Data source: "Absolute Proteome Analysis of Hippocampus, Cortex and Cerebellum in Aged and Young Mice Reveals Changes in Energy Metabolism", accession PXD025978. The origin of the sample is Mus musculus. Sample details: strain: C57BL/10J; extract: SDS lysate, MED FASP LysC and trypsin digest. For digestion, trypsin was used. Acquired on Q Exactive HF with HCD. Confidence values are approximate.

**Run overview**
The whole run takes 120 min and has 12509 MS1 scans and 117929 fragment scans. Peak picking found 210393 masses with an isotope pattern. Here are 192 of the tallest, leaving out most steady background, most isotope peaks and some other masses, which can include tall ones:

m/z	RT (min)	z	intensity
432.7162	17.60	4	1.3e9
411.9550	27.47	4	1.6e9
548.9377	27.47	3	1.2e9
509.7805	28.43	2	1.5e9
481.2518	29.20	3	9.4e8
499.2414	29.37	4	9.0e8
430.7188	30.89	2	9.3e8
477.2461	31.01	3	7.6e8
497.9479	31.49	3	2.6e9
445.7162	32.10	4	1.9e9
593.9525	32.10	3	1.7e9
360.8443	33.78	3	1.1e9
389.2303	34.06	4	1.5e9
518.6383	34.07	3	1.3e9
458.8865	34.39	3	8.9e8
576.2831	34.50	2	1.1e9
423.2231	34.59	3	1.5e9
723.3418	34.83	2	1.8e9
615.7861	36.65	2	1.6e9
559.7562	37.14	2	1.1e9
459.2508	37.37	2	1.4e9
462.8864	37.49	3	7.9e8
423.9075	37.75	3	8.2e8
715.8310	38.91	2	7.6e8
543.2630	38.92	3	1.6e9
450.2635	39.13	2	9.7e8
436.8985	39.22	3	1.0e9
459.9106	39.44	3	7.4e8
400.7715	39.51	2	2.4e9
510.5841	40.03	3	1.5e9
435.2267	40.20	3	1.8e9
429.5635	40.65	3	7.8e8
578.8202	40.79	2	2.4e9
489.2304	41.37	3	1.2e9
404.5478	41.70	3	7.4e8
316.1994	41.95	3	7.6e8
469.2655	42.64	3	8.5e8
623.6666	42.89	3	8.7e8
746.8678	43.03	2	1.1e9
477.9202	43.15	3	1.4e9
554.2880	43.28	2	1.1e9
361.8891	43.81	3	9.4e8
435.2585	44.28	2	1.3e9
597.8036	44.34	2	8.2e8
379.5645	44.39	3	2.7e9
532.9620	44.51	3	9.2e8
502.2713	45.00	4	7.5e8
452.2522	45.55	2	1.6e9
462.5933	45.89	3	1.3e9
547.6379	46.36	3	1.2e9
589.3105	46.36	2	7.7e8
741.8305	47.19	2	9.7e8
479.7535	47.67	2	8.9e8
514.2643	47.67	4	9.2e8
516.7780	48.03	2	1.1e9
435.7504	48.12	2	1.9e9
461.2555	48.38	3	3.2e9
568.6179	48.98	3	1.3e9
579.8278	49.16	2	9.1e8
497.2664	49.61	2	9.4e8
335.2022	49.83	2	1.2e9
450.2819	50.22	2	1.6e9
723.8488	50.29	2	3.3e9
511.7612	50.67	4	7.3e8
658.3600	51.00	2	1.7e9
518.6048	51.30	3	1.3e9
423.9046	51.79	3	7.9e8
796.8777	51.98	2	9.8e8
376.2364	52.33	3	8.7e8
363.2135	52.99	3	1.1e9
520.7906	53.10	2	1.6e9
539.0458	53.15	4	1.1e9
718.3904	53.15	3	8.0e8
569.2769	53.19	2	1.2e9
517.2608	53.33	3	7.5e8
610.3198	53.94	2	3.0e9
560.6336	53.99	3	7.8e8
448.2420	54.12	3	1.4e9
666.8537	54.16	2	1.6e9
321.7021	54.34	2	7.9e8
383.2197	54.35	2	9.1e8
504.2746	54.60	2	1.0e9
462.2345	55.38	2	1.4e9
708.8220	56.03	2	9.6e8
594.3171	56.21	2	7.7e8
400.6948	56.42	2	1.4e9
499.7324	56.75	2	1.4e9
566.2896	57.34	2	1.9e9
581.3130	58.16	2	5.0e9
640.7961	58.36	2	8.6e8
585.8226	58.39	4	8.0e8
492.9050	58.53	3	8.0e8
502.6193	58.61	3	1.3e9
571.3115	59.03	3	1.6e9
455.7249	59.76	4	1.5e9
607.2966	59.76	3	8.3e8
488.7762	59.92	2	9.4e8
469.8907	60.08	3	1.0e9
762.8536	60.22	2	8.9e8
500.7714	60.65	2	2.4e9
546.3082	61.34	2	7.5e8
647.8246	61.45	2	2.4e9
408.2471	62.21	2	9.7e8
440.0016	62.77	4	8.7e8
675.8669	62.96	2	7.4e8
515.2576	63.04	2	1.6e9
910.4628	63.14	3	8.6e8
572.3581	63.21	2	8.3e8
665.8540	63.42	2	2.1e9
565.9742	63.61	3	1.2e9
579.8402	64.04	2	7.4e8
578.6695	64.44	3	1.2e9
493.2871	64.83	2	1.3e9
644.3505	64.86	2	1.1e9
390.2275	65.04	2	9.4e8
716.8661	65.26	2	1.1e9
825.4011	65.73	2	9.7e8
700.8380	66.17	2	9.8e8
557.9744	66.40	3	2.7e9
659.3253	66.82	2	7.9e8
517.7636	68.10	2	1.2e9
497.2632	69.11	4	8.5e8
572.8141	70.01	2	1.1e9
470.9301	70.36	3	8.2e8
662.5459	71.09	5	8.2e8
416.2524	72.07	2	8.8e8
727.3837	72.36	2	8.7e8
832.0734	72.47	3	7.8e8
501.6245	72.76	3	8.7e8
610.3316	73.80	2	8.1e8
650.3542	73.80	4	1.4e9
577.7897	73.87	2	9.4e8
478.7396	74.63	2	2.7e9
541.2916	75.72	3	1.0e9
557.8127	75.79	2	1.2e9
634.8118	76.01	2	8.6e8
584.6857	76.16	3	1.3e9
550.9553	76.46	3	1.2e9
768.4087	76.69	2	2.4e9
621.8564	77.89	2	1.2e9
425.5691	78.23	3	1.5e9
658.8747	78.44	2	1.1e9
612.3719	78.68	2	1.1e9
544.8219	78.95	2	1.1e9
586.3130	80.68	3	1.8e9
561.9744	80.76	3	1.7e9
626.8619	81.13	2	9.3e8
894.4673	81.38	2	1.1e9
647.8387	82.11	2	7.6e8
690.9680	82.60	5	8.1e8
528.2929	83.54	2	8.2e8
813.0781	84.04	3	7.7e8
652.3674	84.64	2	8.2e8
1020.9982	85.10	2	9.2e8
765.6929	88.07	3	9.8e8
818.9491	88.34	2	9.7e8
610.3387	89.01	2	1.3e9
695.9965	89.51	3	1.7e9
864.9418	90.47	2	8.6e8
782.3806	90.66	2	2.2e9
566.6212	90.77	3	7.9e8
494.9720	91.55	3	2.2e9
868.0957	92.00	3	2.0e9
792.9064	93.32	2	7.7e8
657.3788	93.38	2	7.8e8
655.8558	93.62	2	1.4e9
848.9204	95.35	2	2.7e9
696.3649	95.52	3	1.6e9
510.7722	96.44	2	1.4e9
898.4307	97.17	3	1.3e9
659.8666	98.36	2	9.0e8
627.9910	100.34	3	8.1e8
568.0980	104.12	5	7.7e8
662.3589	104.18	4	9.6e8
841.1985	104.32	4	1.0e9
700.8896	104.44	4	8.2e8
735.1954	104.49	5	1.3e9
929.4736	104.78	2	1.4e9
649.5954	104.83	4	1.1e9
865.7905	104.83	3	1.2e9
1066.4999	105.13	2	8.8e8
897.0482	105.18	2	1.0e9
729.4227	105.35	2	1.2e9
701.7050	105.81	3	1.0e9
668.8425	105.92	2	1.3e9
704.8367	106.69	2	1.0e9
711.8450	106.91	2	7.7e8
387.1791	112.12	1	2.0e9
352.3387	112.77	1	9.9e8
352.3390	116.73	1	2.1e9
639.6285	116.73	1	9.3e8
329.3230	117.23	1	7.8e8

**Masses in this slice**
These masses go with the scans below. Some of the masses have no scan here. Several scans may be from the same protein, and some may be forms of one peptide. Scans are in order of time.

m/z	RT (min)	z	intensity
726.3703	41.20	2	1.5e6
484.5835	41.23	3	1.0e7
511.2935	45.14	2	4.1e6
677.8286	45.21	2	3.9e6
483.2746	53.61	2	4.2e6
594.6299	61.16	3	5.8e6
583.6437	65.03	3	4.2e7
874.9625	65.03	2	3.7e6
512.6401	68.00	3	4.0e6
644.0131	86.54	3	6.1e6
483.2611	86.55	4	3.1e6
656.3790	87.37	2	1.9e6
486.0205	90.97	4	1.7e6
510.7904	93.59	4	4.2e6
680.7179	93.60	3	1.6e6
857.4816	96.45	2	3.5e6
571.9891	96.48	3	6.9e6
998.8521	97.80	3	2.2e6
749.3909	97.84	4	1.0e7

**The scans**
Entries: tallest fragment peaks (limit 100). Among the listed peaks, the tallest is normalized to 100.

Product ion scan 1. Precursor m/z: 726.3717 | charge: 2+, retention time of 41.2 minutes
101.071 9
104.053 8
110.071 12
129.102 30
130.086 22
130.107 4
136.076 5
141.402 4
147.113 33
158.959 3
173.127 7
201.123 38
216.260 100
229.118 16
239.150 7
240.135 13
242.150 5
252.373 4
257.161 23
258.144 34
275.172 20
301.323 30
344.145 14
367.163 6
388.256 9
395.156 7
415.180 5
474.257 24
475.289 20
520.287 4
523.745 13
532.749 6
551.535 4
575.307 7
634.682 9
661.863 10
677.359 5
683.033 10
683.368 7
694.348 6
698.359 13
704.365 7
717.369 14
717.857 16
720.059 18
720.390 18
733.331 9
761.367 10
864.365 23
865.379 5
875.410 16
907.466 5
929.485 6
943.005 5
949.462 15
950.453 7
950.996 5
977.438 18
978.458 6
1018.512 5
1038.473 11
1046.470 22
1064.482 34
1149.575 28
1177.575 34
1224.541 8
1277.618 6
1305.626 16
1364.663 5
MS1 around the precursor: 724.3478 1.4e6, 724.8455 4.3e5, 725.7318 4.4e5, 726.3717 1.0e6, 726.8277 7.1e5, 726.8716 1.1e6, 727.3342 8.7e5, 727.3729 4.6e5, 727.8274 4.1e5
Proposed peptides:
- MSRTEQMISIQK, 99%
Peaks accounted for:
b9 1064.482
b10 1177.575
y2-17 258.144
y1 147.113
y1-18 129.102
a10 1149.575
b7 864.365
y2-18 257.161
y1-17 130.086
b9-18 1046.470
y2 275.172
y4 475.289
b8 977.438
precursor-17^2 717.857
b11 1305.626
a8 949.462
precursor-18^2 717.369
b9-18^2 523.745
immonium Q 101.071
b6 733.331
y3 388.256
immonium M 104.053
b9^2 532.749
b6^2 367.163
y1-18 isotope 130.107

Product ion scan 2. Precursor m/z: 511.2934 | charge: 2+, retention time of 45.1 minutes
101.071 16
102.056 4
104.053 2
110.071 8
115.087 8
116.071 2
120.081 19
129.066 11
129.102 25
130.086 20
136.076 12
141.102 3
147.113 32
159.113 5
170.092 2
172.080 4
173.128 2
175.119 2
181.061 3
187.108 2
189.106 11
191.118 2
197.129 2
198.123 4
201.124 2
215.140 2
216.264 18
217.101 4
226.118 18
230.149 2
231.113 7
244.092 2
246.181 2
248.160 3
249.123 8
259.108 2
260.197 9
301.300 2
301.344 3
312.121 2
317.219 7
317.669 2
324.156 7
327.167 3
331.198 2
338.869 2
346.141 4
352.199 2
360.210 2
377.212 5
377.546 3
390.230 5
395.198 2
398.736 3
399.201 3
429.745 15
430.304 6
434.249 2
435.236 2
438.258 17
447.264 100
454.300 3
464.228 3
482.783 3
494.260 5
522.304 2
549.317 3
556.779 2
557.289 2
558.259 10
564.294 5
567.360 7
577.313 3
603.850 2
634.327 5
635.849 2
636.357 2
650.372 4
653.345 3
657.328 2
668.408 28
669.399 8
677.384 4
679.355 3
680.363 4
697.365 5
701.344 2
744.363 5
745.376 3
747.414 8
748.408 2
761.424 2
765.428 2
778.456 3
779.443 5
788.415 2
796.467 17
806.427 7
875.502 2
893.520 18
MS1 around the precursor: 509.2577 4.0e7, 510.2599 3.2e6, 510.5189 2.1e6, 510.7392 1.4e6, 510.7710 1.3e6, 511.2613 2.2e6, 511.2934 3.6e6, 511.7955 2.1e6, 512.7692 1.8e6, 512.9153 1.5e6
Proposed peptides:
- GAPQTHLGLK, 99%
Peaks accounted for:
y8^2 447.264
y1 147.113
y6 668.408
y1-18 129.102
y1-17 130.086
b3 226.118
y8 893.520
y7 796.467
y8-18^2 438.258
a2 101.071
b2 129.066
y2 260.197
immonium H 110.071
y3 317.219
y5 567.360
y4 430.304
y7-17 779.443
int PQTHLG 634.327
a3 198.123
int PQT 327.167
int PQTHL 577.313
int PQTH 464.228
y9^2 482.783
y7-18 778.456
y7^2 398.736
int THL 352.199
y8-18 875.502

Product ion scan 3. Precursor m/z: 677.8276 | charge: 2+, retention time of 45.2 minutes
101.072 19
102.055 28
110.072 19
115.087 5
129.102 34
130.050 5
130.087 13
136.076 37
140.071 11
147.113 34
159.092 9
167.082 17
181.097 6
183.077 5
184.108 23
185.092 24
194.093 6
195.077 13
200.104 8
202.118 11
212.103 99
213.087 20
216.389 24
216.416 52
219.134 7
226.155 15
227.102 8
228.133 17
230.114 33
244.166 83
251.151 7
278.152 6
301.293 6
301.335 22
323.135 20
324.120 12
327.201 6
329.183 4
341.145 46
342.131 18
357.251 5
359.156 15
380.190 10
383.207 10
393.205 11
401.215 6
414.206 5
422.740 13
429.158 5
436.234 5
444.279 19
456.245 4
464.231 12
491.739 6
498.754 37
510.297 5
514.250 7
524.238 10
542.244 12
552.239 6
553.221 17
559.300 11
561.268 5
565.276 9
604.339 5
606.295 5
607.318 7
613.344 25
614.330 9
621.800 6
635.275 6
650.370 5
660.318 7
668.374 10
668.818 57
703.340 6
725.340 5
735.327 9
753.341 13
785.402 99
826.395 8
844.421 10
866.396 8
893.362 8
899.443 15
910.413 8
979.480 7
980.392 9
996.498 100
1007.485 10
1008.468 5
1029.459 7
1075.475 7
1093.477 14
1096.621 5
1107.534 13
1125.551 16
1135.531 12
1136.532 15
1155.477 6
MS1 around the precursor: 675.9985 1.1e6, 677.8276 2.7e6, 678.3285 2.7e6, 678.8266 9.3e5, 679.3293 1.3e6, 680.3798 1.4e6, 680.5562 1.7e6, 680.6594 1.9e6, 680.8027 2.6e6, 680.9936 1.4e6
Proposed peptides:
- QTEPNPEDSLPK, 99%
Peaks accounted for:
y9 996.498
y7 785.402
b2-18 212.103
y2 244.166
precursor-18^2 668.818
b3-18 341.145
y9^2 498.754
y1-18 129.102
y1 147.113
b2 230.114
immonium E 102.055
b2-17 213.087
y4 444.279
a1 101.072
b3-17 342.131
b5-17 553.221
y10 1125.551
y2-18 226.155
y8 899.443
b3 359.156
b10-18 1093.477
y10-18 1107.534
y1-17 130.087
int PEDSL 542.244
a2 202.118
y7^2 393.205
b9-18 980.392
b8-18 893.362
int EP 227.102
y9-17 979.480
b5-18 552.239
y3 357.251
int PEDS 429.158

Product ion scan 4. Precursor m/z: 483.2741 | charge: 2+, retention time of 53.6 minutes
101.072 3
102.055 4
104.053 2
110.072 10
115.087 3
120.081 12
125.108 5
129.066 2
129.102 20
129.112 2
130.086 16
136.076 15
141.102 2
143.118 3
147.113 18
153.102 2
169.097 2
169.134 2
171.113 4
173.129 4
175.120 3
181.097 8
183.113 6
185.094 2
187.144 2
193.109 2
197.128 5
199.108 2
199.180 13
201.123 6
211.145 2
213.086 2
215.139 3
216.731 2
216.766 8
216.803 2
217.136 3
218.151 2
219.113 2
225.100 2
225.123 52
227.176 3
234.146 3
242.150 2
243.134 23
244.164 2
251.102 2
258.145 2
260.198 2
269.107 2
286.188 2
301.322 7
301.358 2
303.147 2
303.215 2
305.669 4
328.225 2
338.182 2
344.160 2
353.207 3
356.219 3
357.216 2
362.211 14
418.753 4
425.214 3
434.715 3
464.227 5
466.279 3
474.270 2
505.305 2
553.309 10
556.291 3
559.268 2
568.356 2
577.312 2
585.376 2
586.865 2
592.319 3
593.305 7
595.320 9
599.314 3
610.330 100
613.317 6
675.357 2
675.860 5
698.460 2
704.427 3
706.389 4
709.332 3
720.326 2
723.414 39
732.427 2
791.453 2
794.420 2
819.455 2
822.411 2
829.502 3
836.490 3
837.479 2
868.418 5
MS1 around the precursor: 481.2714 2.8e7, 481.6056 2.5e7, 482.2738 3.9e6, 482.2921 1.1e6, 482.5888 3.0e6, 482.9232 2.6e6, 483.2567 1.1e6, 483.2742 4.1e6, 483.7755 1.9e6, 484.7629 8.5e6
Proposed peptides:
- (+42.01)-SLLGSYRK, 98%
Peaks accounted for:
y5 610.330
b2-18 225.123
y6 723.414
b2 243.134
y1-18 129.102
y1 147.113
y1-17 130.086
immonium Y 136.076
y6^2 362.211
int LL-28 199.180
y4 553.309
y5-17 593.305
int GSYR 464.227
int LG 171.113
y5^2 305.669
a1 102.055
y7^2 418.753
y6-17 706.389
y5-18 592.319
b3 356.219
int LG-28 143.118
a2 215.139
int LL 227.176
y3 466.279
y6-18^2 353.207
a3 328.225
y2-17 286.188
precursor-18^2 474.270
int LGS 258.145
immonium R 129.112
y2 303.215
int SY 251.102

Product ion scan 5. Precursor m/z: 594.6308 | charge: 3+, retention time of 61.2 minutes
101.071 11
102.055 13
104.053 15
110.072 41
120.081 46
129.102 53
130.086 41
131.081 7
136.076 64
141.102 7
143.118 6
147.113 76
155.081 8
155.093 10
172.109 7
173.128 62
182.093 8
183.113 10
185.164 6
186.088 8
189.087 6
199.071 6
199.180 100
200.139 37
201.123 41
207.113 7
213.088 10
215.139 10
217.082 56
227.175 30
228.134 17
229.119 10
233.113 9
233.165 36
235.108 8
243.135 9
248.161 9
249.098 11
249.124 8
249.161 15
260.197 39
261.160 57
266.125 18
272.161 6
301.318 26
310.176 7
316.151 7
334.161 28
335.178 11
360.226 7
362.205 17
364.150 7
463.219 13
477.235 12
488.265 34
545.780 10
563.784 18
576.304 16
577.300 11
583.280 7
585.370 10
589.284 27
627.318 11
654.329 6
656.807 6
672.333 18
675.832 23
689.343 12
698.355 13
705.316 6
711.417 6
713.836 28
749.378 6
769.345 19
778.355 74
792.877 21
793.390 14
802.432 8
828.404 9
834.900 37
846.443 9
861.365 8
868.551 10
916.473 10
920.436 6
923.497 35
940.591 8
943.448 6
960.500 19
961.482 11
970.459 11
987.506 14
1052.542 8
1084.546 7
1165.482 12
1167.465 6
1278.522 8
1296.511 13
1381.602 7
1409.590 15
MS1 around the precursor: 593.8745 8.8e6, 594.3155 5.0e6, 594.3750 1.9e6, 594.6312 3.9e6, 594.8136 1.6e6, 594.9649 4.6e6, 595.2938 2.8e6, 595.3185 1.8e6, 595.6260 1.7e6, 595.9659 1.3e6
Proposed peptides:
- LLENADDREATYMLK, 99%
Peaks accounted for:
a2 199.180
y1 147.113
y13^2 778.355
immonium Y 136.076
y1-18 129.102
y1-17 130.086
y2 260.197
y14^2 834.900
b2 227.175
y12^2 713.836
y13-18^2 769.345
y9^2 563.784
immonium M 104.053
immonium E 102.055
y12-17^2 705.316
y11^2 656.807

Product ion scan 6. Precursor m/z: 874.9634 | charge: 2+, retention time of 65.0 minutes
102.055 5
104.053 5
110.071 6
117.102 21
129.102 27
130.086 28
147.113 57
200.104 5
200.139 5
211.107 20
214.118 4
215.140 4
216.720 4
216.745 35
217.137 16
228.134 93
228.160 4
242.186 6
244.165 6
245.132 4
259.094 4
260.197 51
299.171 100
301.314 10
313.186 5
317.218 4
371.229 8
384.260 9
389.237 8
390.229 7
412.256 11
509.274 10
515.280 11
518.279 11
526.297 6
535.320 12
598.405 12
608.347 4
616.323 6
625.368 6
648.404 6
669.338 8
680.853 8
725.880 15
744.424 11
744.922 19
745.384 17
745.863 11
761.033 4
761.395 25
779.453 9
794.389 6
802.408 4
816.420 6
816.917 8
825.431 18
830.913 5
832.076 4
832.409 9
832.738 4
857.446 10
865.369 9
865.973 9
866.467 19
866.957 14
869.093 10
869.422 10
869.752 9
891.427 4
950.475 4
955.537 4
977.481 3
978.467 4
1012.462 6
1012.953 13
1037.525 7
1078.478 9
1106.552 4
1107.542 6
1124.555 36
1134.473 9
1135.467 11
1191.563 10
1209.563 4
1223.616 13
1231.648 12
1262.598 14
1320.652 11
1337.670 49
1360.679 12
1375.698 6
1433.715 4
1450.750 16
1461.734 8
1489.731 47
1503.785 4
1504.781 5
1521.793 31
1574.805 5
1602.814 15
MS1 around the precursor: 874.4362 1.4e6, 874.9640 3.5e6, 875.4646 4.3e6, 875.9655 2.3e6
Proposed peptides:
- VQAINVSSRFEEEIK, 99%
Peaks accounted for:
b3 299.171
b2 228.134
y1 147.113
y2 260.197
y11 1337.670
b13 1489.731
y9 1124.555
y13 1521.793
y1-17 130.086
y1-18 129.102
y13^2 761.395
b2-17 211.107
y14^2 825.431
y12 1450.750
b14 1602.814
y12^2 725.880
y10 1223.616
b11 1231.648
b12 1360.679
b4 412.256
y4 518.279
y11-17 1320.652
b5-17 509.274
a4 384.260
y3 389.237
y11^2 669.338
b12^2 680.853
y3-18 371.229
a13 1461.734
y14-17^2 816.917
y8 1037.525
b5 526.297
y14-18^2 816.420
b11^2 616.323
b6 625.368
y6 794.389
y2-18 242.186
y9-17 1107.542
int QAI 313.186
y13-17 1504.781
a2 200.139
int QA 200.104
immonium E 102.055
y13-18 1503.785
b9 955.537
y9-18 1106.552
b6-17 608.347
int EE 259.094
y12-17 1433.715
int NV 214.118

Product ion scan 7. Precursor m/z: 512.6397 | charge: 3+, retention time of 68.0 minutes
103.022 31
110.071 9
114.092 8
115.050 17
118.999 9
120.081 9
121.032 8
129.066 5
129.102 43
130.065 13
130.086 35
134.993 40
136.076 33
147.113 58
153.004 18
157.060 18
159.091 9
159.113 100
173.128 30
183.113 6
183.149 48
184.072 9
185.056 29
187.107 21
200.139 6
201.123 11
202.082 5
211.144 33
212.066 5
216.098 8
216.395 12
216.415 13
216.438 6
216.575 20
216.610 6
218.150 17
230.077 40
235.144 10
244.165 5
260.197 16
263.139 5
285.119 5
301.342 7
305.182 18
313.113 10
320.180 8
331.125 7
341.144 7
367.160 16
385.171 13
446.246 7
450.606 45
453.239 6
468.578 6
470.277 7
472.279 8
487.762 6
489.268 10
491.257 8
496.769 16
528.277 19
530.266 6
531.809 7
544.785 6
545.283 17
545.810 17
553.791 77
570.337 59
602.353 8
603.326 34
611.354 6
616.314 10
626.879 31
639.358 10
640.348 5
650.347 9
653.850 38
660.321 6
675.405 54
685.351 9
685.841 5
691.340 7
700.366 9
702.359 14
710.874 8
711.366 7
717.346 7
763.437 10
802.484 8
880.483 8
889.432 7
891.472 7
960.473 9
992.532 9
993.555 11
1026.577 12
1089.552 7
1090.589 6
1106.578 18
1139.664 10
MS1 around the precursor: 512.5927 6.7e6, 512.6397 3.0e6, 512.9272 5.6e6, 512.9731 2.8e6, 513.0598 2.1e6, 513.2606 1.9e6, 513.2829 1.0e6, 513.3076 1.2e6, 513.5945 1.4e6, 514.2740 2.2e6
Proposed peptides:
- SVPIISHSRWLLK, 99%
Peaks accounted for:
a2 159.113
y9^2 570.337
y1 147.113
y11^2 675.405
y11^3 450.606
y1-18 129.102
y1-17 130.086
y10^2 626.879
b2 187.107
y2 260.197
y8 1026.577
y9 1139.664
immonium W 159.091
immonium H 110.071
y6 802.484
y7^2 470.277

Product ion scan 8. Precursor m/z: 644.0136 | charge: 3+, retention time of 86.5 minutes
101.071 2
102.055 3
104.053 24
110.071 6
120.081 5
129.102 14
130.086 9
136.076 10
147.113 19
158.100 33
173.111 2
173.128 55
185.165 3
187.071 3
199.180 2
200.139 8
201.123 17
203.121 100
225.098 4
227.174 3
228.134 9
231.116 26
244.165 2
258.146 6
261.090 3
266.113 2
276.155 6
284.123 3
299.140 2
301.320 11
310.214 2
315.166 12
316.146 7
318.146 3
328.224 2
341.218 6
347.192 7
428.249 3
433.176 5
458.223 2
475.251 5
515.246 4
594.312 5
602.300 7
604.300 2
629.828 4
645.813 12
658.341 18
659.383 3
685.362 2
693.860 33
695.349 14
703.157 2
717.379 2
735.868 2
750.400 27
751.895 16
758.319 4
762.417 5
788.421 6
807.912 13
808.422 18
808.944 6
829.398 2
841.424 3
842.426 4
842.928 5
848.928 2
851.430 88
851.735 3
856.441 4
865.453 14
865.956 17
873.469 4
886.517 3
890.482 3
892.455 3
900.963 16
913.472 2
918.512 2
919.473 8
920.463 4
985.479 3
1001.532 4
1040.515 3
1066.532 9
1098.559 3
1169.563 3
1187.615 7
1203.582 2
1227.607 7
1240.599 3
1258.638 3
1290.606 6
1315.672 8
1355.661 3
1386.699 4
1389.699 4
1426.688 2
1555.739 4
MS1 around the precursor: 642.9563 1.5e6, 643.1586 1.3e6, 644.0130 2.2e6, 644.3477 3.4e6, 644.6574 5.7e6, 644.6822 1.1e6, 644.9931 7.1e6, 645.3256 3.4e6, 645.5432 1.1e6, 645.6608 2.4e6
Proposed peptides:
- SLNLLVSHFMENERLK, 99%
Peaks accounted for:
a2 173.128
immonium M 104.053
y1 147.113
y13^2 808.422
y14^2 isotope 865.956
b2 201.123
y12^2 751.895
y1-18 129.102
y11^2 695.349
y14^2 865.453
b3 315.166
y10^2 645.813
y1-17 130.086
y8 1066.532
y7 919.473
y3-17^2 200.139
y9^2 602.300
y10 1290.606
immonium H 110.071
y6 788.421
int LNL 341.218
immonium F 120.081
y14-18^2 856.441
y11 1389.699
immonium E 102.055
y5 659.383
b15^2 892.455
b4 428.249
y15-17^2 913.472
y9 1203.582
Probably mixed in: MVSDIAGAWQRLEQAEK, charge 3, m/z 644.66; its peaks: b2 231.116, y2 276.155, b3 318.146, y3 347.192, b4 433.176, y4 475.251, y6 717.379, y8 1001.532, y9 1187.615, y11 1315.672, y12 1386.699

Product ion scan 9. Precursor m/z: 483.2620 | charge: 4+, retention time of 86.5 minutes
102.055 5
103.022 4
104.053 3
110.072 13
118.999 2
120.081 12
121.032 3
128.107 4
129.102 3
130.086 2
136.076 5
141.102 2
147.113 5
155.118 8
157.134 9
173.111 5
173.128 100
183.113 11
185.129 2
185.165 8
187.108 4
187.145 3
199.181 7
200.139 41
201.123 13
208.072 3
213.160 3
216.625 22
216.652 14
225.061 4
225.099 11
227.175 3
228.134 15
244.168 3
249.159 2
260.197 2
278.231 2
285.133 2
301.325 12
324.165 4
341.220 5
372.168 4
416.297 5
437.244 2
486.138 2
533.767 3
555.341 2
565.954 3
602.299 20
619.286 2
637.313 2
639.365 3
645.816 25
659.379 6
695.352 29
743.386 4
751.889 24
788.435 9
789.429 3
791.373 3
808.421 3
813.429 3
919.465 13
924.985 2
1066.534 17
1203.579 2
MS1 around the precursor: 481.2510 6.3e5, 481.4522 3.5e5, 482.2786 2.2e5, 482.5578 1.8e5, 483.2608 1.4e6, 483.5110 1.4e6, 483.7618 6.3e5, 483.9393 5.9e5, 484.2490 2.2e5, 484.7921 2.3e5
The same neutral mass as scan 8, at another charge and at about the same time. The peaks in common include scan 8's y7, y8, y9, y9^2, y10^2, y11^2, y12^2 and y13^2.
Proposed peptides:
- SLNLLVSHFMENERLK, 99%
Peaks accounted for:
a2 173.128
y3-17^2 200.139
y11^2 695.352
y10^2 645.816
y12^2 751.889
y9^2 602.299
y8 1066.534
int LN 228.134
y7 919.465
immonium H 110.072
b2 201.123
immonium F 120.081
int SH 225.099
b2-18 183.113
y6 788.435
int LV-28 185.165
int LL-28 199.181
y5 659.379
y1 147.113
y3 416.297
int LNL 341.220
immonium E 102.055
int VSH 324.165
y12-17^2 743.386
int VS 187.108
int SHF 372.168
int LL 227.175
y8^2 533.767
y1-18 129.102
y13^2 808.421
immonium M 104.053
int LV 213.160
y1-17 130.086
int HF 285.133
y9 1203.579
y2 260.197
y10-17^2 637.313

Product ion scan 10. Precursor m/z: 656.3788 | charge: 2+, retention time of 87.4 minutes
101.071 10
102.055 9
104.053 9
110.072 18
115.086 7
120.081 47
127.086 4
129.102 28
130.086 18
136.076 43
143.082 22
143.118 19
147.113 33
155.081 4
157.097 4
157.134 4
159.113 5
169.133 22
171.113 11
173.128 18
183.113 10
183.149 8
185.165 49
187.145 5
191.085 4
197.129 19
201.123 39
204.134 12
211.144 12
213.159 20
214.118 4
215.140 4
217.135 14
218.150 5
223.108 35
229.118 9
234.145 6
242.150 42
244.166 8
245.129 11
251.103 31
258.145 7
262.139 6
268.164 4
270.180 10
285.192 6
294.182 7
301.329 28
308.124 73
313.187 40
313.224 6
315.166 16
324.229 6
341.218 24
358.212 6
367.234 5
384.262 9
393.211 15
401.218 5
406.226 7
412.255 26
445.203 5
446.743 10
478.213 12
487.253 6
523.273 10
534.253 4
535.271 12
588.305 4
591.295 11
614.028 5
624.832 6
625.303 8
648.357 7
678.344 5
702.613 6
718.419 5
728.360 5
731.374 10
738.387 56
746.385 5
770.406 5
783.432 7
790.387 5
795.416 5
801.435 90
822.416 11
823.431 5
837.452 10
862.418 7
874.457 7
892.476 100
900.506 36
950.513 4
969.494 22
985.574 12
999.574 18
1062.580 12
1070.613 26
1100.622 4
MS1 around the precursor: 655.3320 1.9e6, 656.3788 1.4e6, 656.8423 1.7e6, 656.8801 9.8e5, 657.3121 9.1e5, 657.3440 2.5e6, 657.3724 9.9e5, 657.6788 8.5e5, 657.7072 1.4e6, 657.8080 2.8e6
Proposed peptides:
- AAVAVVPLLSEDK, 99%
Peaks accounted for:
y7 801.435
b3 242.150
b4 313.187
y8 900.506
y1 147.113
y1-18 129.102
b5 412.255
y10 1070.613
int AVAV 341.218
b2 143.082
y1-17 130.086
y9 999.574
y4 478.213
y5 591.295
int VAV 270.180
a5 384.262
immonium E 102.055
y7-18 783.432
a2 115.086
a4 285.192
int PLL 324.229
y2 262.139
y7^2 401.218
int AVVP 367.234

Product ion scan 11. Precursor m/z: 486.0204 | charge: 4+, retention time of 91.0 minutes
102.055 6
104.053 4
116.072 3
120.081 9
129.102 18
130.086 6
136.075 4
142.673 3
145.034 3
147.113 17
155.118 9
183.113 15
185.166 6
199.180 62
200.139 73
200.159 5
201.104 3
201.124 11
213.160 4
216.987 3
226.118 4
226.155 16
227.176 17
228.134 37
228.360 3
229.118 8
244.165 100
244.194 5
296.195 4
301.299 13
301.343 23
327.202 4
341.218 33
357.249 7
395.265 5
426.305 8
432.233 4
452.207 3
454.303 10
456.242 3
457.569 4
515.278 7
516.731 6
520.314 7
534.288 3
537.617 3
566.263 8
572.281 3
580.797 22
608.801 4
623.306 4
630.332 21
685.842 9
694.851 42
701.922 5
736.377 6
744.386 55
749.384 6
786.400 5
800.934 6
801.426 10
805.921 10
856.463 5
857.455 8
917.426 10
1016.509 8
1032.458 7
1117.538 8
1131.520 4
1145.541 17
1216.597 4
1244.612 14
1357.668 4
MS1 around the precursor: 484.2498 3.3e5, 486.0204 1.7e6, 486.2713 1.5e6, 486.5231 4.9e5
Proposed peptides:
- IINIVEVMSRHEYLPK, 99%
Peaks accounted for:
y2 244.165
int IN-28 200.139
a2 199.180
y12^2 744.386
y11^2 694.851
int IN 228.134
b3 341.218
y9^2 580.797
y10^2 630.332
y1-18 129.102
b2 227.176
y1 147.113
y2-18 226.155
int VE-28 201.124
b4 454.303
y11-18^2 685.842
int VE 229.118
a4 426.305
y3 357.249
y4 520.314
y8^2 515.278
int IV-28 185.166
immonium E 102.055
y13^2 800.934
y1-17 130.086
immonium Y 136.075
int NIV 327.202
int IV 213.160
immonium M 104.053
y13^3 534.288
y9-17^2 572.281
int NIVE 456.242

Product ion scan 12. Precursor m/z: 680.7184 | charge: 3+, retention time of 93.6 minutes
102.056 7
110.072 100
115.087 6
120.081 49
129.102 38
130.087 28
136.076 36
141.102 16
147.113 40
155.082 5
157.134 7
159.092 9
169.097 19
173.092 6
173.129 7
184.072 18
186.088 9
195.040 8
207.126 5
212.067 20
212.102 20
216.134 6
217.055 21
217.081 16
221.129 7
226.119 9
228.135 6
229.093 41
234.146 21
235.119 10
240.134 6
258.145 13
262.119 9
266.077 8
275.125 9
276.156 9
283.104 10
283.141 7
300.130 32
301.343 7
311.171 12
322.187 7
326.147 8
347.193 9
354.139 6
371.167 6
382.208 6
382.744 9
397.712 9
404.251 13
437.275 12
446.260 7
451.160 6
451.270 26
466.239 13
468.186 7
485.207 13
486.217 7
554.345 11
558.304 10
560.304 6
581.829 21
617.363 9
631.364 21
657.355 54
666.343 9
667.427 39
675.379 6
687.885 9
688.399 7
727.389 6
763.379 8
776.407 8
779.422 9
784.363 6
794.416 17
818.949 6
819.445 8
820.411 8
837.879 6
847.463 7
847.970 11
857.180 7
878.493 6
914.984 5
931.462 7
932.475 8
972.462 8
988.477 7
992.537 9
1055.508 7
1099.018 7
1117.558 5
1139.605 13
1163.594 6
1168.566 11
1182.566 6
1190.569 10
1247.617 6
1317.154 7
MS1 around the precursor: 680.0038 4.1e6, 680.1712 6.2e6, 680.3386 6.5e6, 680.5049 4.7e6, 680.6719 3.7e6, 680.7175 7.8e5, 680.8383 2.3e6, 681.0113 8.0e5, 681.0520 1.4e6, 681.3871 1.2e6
Proposed peptides:
- VARGAVLPHFNVLFDGLSK, 99%
Peaks accounted for:
immonium H 110.072
immonium F 120.081
y1 147.113
b7 667.427
y1-18 129.102
y1-17 130.087
b9^2 451.270
y2 234.146
b12^2 631.364
b11^2 581.829
y10 1139.605
y4 404.251
int GLS 258.145
b6 554.345
b16^2 isotope 847.970
b8^2 382.744
y9 992.537
y6 666.343
y7 779.422
b15^2 isotope 819.445
b16^2 847.463
int GAV 228.135
y2-18 216.134
int GLS-18 240.134
y8 878.493
b15^2 818.949

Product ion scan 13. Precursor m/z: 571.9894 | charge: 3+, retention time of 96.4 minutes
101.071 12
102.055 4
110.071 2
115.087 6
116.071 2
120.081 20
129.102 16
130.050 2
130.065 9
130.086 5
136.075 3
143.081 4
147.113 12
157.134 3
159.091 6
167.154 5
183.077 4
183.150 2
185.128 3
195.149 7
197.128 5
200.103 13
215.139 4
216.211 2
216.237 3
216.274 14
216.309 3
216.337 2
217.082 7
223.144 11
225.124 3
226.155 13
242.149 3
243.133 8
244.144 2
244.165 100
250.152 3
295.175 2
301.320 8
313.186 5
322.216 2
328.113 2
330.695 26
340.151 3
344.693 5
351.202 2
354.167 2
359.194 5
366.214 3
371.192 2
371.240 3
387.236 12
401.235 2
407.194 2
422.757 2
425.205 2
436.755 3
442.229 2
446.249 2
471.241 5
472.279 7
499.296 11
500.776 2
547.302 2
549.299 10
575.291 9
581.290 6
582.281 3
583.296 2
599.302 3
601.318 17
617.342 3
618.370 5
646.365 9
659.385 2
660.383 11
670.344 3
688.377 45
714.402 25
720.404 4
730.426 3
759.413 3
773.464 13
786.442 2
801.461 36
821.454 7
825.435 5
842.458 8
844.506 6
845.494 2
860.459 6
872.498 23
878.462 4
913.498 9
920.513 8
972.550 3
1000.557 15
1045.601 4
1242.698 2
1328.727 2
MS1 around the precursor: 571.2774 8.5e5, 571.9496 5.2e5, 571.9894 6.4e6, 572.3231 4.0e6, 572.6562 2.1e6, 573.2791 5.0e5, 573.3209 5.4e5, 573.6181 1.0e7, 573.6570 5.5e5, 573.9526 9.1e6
Proposed peptides:
- AAFRELIAQLELDPK, 99%
Peaks accounted for:
y2 244.165
b6 688.377
b7 801.461
y6 714.402
b8 872.498
immonium F 120.081
y5 601.318
y1-18 129.102
b9 1000.557
y2-18 226.155
a7 773.464
int AQ 200.103
y1 147.113
immonium Q 101.071
a6 660.383
y8 913.498
b5 575.291
int EL 243.133
y7 842.458
y4 472.279
a2 115.087
a8 844.506
y3 359.194
b6^2 344.693
y7-17 825.435
y1-17 130.086
int IAQ 313.186
b2 143.081
int EL-28 215.139
immonium E 102.055
int EL-18 225.124
int QL 242.149
int IA 185.128
b8^2 436.755
int IA-28 157.134
b4 446.249
b7^2 401.235
int AQLE 442.229
a5 547.302
int QLE 371.192
y13^2 786.442

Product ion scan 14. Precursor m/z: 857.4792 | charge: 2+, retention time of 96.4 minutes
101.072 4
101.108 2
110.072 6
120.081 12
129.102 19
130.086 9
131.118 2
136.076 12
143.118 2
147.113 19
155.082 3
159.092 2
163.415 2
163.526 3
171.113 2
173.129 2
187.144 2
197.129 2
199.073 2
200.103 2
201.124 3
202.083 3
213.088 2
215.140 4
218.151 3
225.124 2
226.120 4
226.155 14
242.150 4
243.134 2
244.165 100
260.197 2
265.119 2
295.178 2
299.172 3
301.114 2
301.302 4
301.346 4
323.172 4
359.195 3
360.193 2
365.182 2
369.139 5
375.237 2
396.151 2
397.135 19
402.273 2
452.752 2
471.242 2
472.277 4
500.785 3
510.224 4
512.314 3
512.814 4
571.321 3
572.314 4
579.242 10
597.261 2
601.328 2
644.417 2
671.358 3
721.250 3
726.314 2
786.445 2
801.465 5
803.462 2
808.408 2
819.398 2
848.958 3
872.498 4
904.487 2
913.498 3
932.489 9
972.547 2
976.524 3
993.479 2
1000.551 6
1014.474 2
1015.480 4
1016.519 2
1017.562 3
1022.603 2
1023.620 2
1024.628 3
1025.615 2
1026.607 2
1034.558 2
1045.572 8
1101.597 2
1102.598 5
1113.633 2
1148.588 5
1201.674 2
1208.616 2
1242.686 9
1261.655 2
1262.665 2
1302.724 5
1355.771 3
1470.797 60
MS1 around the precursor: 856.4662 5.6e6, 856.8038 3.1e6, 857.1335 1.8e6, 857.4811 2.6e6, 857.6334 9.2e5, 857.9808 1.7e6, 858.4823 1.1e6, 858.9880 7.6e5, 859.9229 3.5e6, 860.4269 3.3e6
The same neutral mass as scan 13, in a different charge state and at about the same time. Shared peaks include scan 13's b9, y1, y2, y3, y4, y5, y8 and y13^2.
Proposed peptides:
- AAFRELIAQLELDPK, 99%
Peaks accounted for:
y2 244.165
b13 1470.797
y1 147.113
y1-18 129.102
y2-18 226.155
immonium F 120.081
b11 1242.686
y1-17 130.086
b9 1000.551
b7 801.465
b8 872.498
immonium Q 101.072
int QL 242.150
y4 472.277
int EL-28 215.140
y3 359.195
b12 1355.771
y8 913.498
b9^2 500.785
b6-17 671.358
precursor-17^2 848.958
y13^2 786.445
immonium K 101.108
int EL 243.134
int EL-18 225.124
y5 601.328
b10 1113.633
int AQ 200.103
int LELD 471.242
int DP 213.088

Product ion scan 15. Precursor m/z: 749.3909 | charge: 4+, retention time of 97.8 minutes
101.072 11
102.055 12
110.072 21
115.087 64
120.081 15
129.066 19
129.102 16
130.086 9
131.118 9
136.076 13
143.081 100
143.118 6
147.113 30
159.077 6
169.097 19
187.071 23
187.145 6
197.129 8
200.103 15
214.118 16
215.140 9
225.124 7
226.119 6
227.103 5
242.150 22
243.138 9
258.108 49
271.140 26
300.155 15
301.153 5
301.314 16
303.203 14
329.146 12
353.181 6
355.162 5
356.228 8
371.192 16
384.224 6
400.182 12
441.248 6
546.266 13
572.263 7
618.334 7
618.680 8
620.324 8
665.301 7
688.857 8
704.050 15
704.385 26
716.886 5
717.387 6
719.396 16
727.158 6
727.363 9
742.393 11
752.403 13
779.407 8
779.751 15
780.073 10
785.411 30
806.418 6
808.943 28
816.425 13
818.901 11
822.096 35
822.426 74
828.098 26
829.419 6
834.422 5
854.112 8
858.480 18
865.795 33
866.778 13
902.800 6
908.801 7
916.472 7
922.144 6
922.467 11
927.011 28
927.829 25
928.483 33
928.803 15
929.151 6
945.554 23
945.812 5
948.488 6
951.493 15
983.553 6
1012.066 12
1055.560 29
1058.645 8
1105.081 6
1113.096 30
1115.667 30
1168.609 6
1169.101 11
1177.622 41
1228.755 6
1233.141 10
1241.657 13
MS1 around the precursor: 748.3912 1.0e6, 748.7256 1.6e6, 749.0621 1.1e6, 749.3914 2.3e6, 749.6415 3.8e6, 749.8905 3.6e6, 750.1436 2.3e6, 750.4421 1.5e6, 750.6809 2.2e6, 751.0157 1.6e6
Proposed peptides:
- AAAGELQEDSGLHVLARLSEIDVSTEGVK, 99%
Peaks accounted for:
b2 143.081
a2 115.087
int QE 258.108
y22^2 1177.622
y24^3 865.795
y22^3 785.411
y21^2 1113.096
y1 147.113
y15^2 808.943
y17^2 927.011
b4 271.140
y23^3 828.098
y20^3 isotope 704.385
int GE 187.071
int LQ 242.150
immonium H 110.072
y16^2 858.480
int ELQ 371.192
y7 719.396
y1-18 129.102
b3 214.118
y20^3 704.050
y27^3 951.493
int GEL 300.155
y3 303.203
y23^2 1241.657
y14^2 752.403
y19^2 1012.066
immonium E 102.055
b5 400.182
int AAGE 329.146
y21^3 742.393
immonium Q 101.072
y22-17^2 1169.101
y23-17^2 1233.141
y1-17 130.086
y6 620.324
y17^3 618.334
y25^3 908.801
b18^2 916.472
y18^2 983.553
y22-18^2 1168.609
int ELQ-18 353.181
y13^2 isotope 717.387
int GE-28 159.077
y8 834.422
y13^2 716.886
Probably mixed in: GAAALGIGTDSVILIK, charge 2, m/z 749.94; its peaks: b2 129.066, b3 200.103, b5 384.224, b6 441.248, y10 1058.645, y11 1115.667, y12 1228.755

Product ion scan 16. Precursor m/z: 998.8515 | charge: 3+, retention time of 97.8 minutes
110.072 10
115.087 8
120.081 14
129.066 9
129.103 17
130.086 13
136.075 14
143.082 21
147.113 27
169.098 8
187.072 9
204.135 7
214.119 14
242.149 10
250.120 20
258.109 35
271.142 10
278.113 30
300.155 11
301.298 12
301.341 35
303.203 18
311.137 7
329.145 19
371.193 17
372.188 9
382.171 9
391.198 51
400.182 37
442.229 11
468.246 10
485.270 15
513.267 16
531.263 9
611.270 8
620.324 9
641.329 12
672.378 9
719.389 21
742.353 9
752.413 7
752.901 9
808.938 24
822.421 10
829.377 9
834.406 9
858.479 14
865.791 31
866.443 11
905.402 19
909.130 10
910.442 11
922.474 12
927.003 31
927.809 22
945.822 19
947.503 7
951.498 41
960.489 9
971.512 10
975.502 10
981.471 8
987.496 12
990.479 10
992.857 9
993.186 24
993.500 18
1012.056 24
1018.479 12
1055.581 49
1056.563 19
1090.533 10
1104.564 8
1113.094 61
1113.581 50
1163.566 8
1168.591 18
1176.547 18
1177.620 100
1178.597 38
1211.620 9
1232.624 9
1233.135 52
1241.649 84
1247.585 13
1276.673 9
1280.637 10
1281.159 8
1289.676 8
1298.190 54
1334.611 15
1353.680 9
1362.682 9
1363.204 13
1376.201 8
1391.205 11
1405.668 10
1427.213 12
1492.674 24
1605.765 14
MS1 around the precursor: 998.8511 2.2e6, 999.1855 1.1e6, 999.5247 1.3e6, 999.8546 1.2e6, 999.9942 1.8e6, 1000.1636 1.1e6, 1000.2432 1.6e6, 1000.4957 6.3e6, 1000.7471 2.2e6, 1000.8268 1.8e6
The same neutral mass as scan 15, at another charge and at about the same time. Recurring here: that scan's y14^2, y15^2, y16^2, y17^2, y19^2, y21^2, y22^2 and y23^2.
Proposed peptides:
- AAAGELQEDSGLHVLARLSEIDVSTEGVK, 99%
Peaks accounted for:
y22^2 1177.620
y23^2 1241.649
y21^2 1113.094
y24^2 1298.190
y23-17^2 1233.135
y20^2 1055.581
b19-17^2 951.498
b5 400.182
int QE 258.109
y17^2 927.003
y1 147.113
precursor-17^3 993.186
y19^2 1012.056
y15^2 808.938
y26^3 927.809
b2 143.082
y7 719.389
int AAGE 329.145
y22-18^2 1168.591
y3 303.203
int ELQ 371.193
y1-18 129.103
b6 513.267
a6 485.270
b3 214.119
y16^2 858.479
y1-17 130.086
b7 641.329
int GEL 300.155
y26^2 1391.205
int LQ 242.149
b4 271.142
immonium H 110.072
int AG 129.066
y23-18^2 1232.624
a5 372.188
b5-18 382.171
precursor-18^3 992.857
y25^2 1362.682
y12 1276.673
int GE 187.072
y8 834.406
y25-18^2 1353.680
y6 620.324
y11 1163.566
y24-17^2 1289.676
a2 115.087
y21-17^2 1104.564
y9 947.503
y14^2 752.413

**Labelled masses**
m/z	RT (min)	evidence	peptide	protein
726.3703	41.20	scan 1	MSRTEQMISIQK	Ngef
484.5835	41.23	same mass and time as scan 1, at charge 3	MSRTEQMISIQK	Ngef
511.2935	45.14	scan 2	GAPQTHLGLK	Efhd2 (or a close relative)
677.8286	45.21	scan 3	QTEPNPEDSLPK	Vac14
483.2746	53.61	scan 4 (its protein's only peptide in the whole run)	(+42.01)-SLLGSYRK	Dnajc6 (rests on one peptide)
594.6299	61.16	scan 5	LLENADDREATYMLK	Ngef
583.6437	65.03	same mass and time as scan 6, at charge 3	VQAINVSSRFEEEIK	Efhd2
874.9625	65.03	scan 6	VQAINVSSRFEEEIK	Efhd2
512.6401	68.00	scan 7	SVPIISHSRWLLK	Ngef
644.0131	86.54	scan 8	SLNLLVSHFMENERLK	Ngef
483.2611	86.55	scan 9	SLNLLVSHFMENERLK	Ngef
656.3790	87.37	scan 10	AAVAVVPLLSEDK	Zc3h11a
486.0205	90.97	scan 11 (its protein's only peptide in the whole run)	IINIVEVMSRHEYLPK	Atg101 (rests on one peptide)
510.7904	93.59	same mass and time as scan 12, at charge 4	VARGAVLPHFNVLFDGLSK	Vac14
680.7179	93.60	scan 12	VARGAVLPHFNVLFDGLSK	Vac14
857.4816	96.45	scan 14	AAFRELIAQLELDPK	Ngef
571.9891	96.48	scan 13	AAFRELIAQLELDPK	Ngef
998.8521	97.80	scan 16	AAAGELQEDSGLHVLARLSEIDVSTEGVK	a variant or close relative of Efhd2
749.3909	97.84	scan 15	AAAGELQEDSGLHVLARLSEIDVSTEGVK	a variant or close relative of Efhd2

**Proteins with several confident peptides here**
- Scans 1, 5, 7, 8, 9, 13 and 14: 5 peptides of Ephexin-1 (Ngef, Q8CHT1). These scans cover residues 291-306, 385-399, 461-472, 480-492 and 568-582 of its 710 residues.
- Scans 2, 6, 15 and 16: 3 peptides of EF-hand domain-containing protein D2 (Efhd2, Q9D8Y0) or of its close relatives.
- Scans 3 and 12: 2 peptides of Protein VAC14 homolog (Vac14, Q80WQ2). These scans cover residues 123-141 and 349-360 of its 782 residues.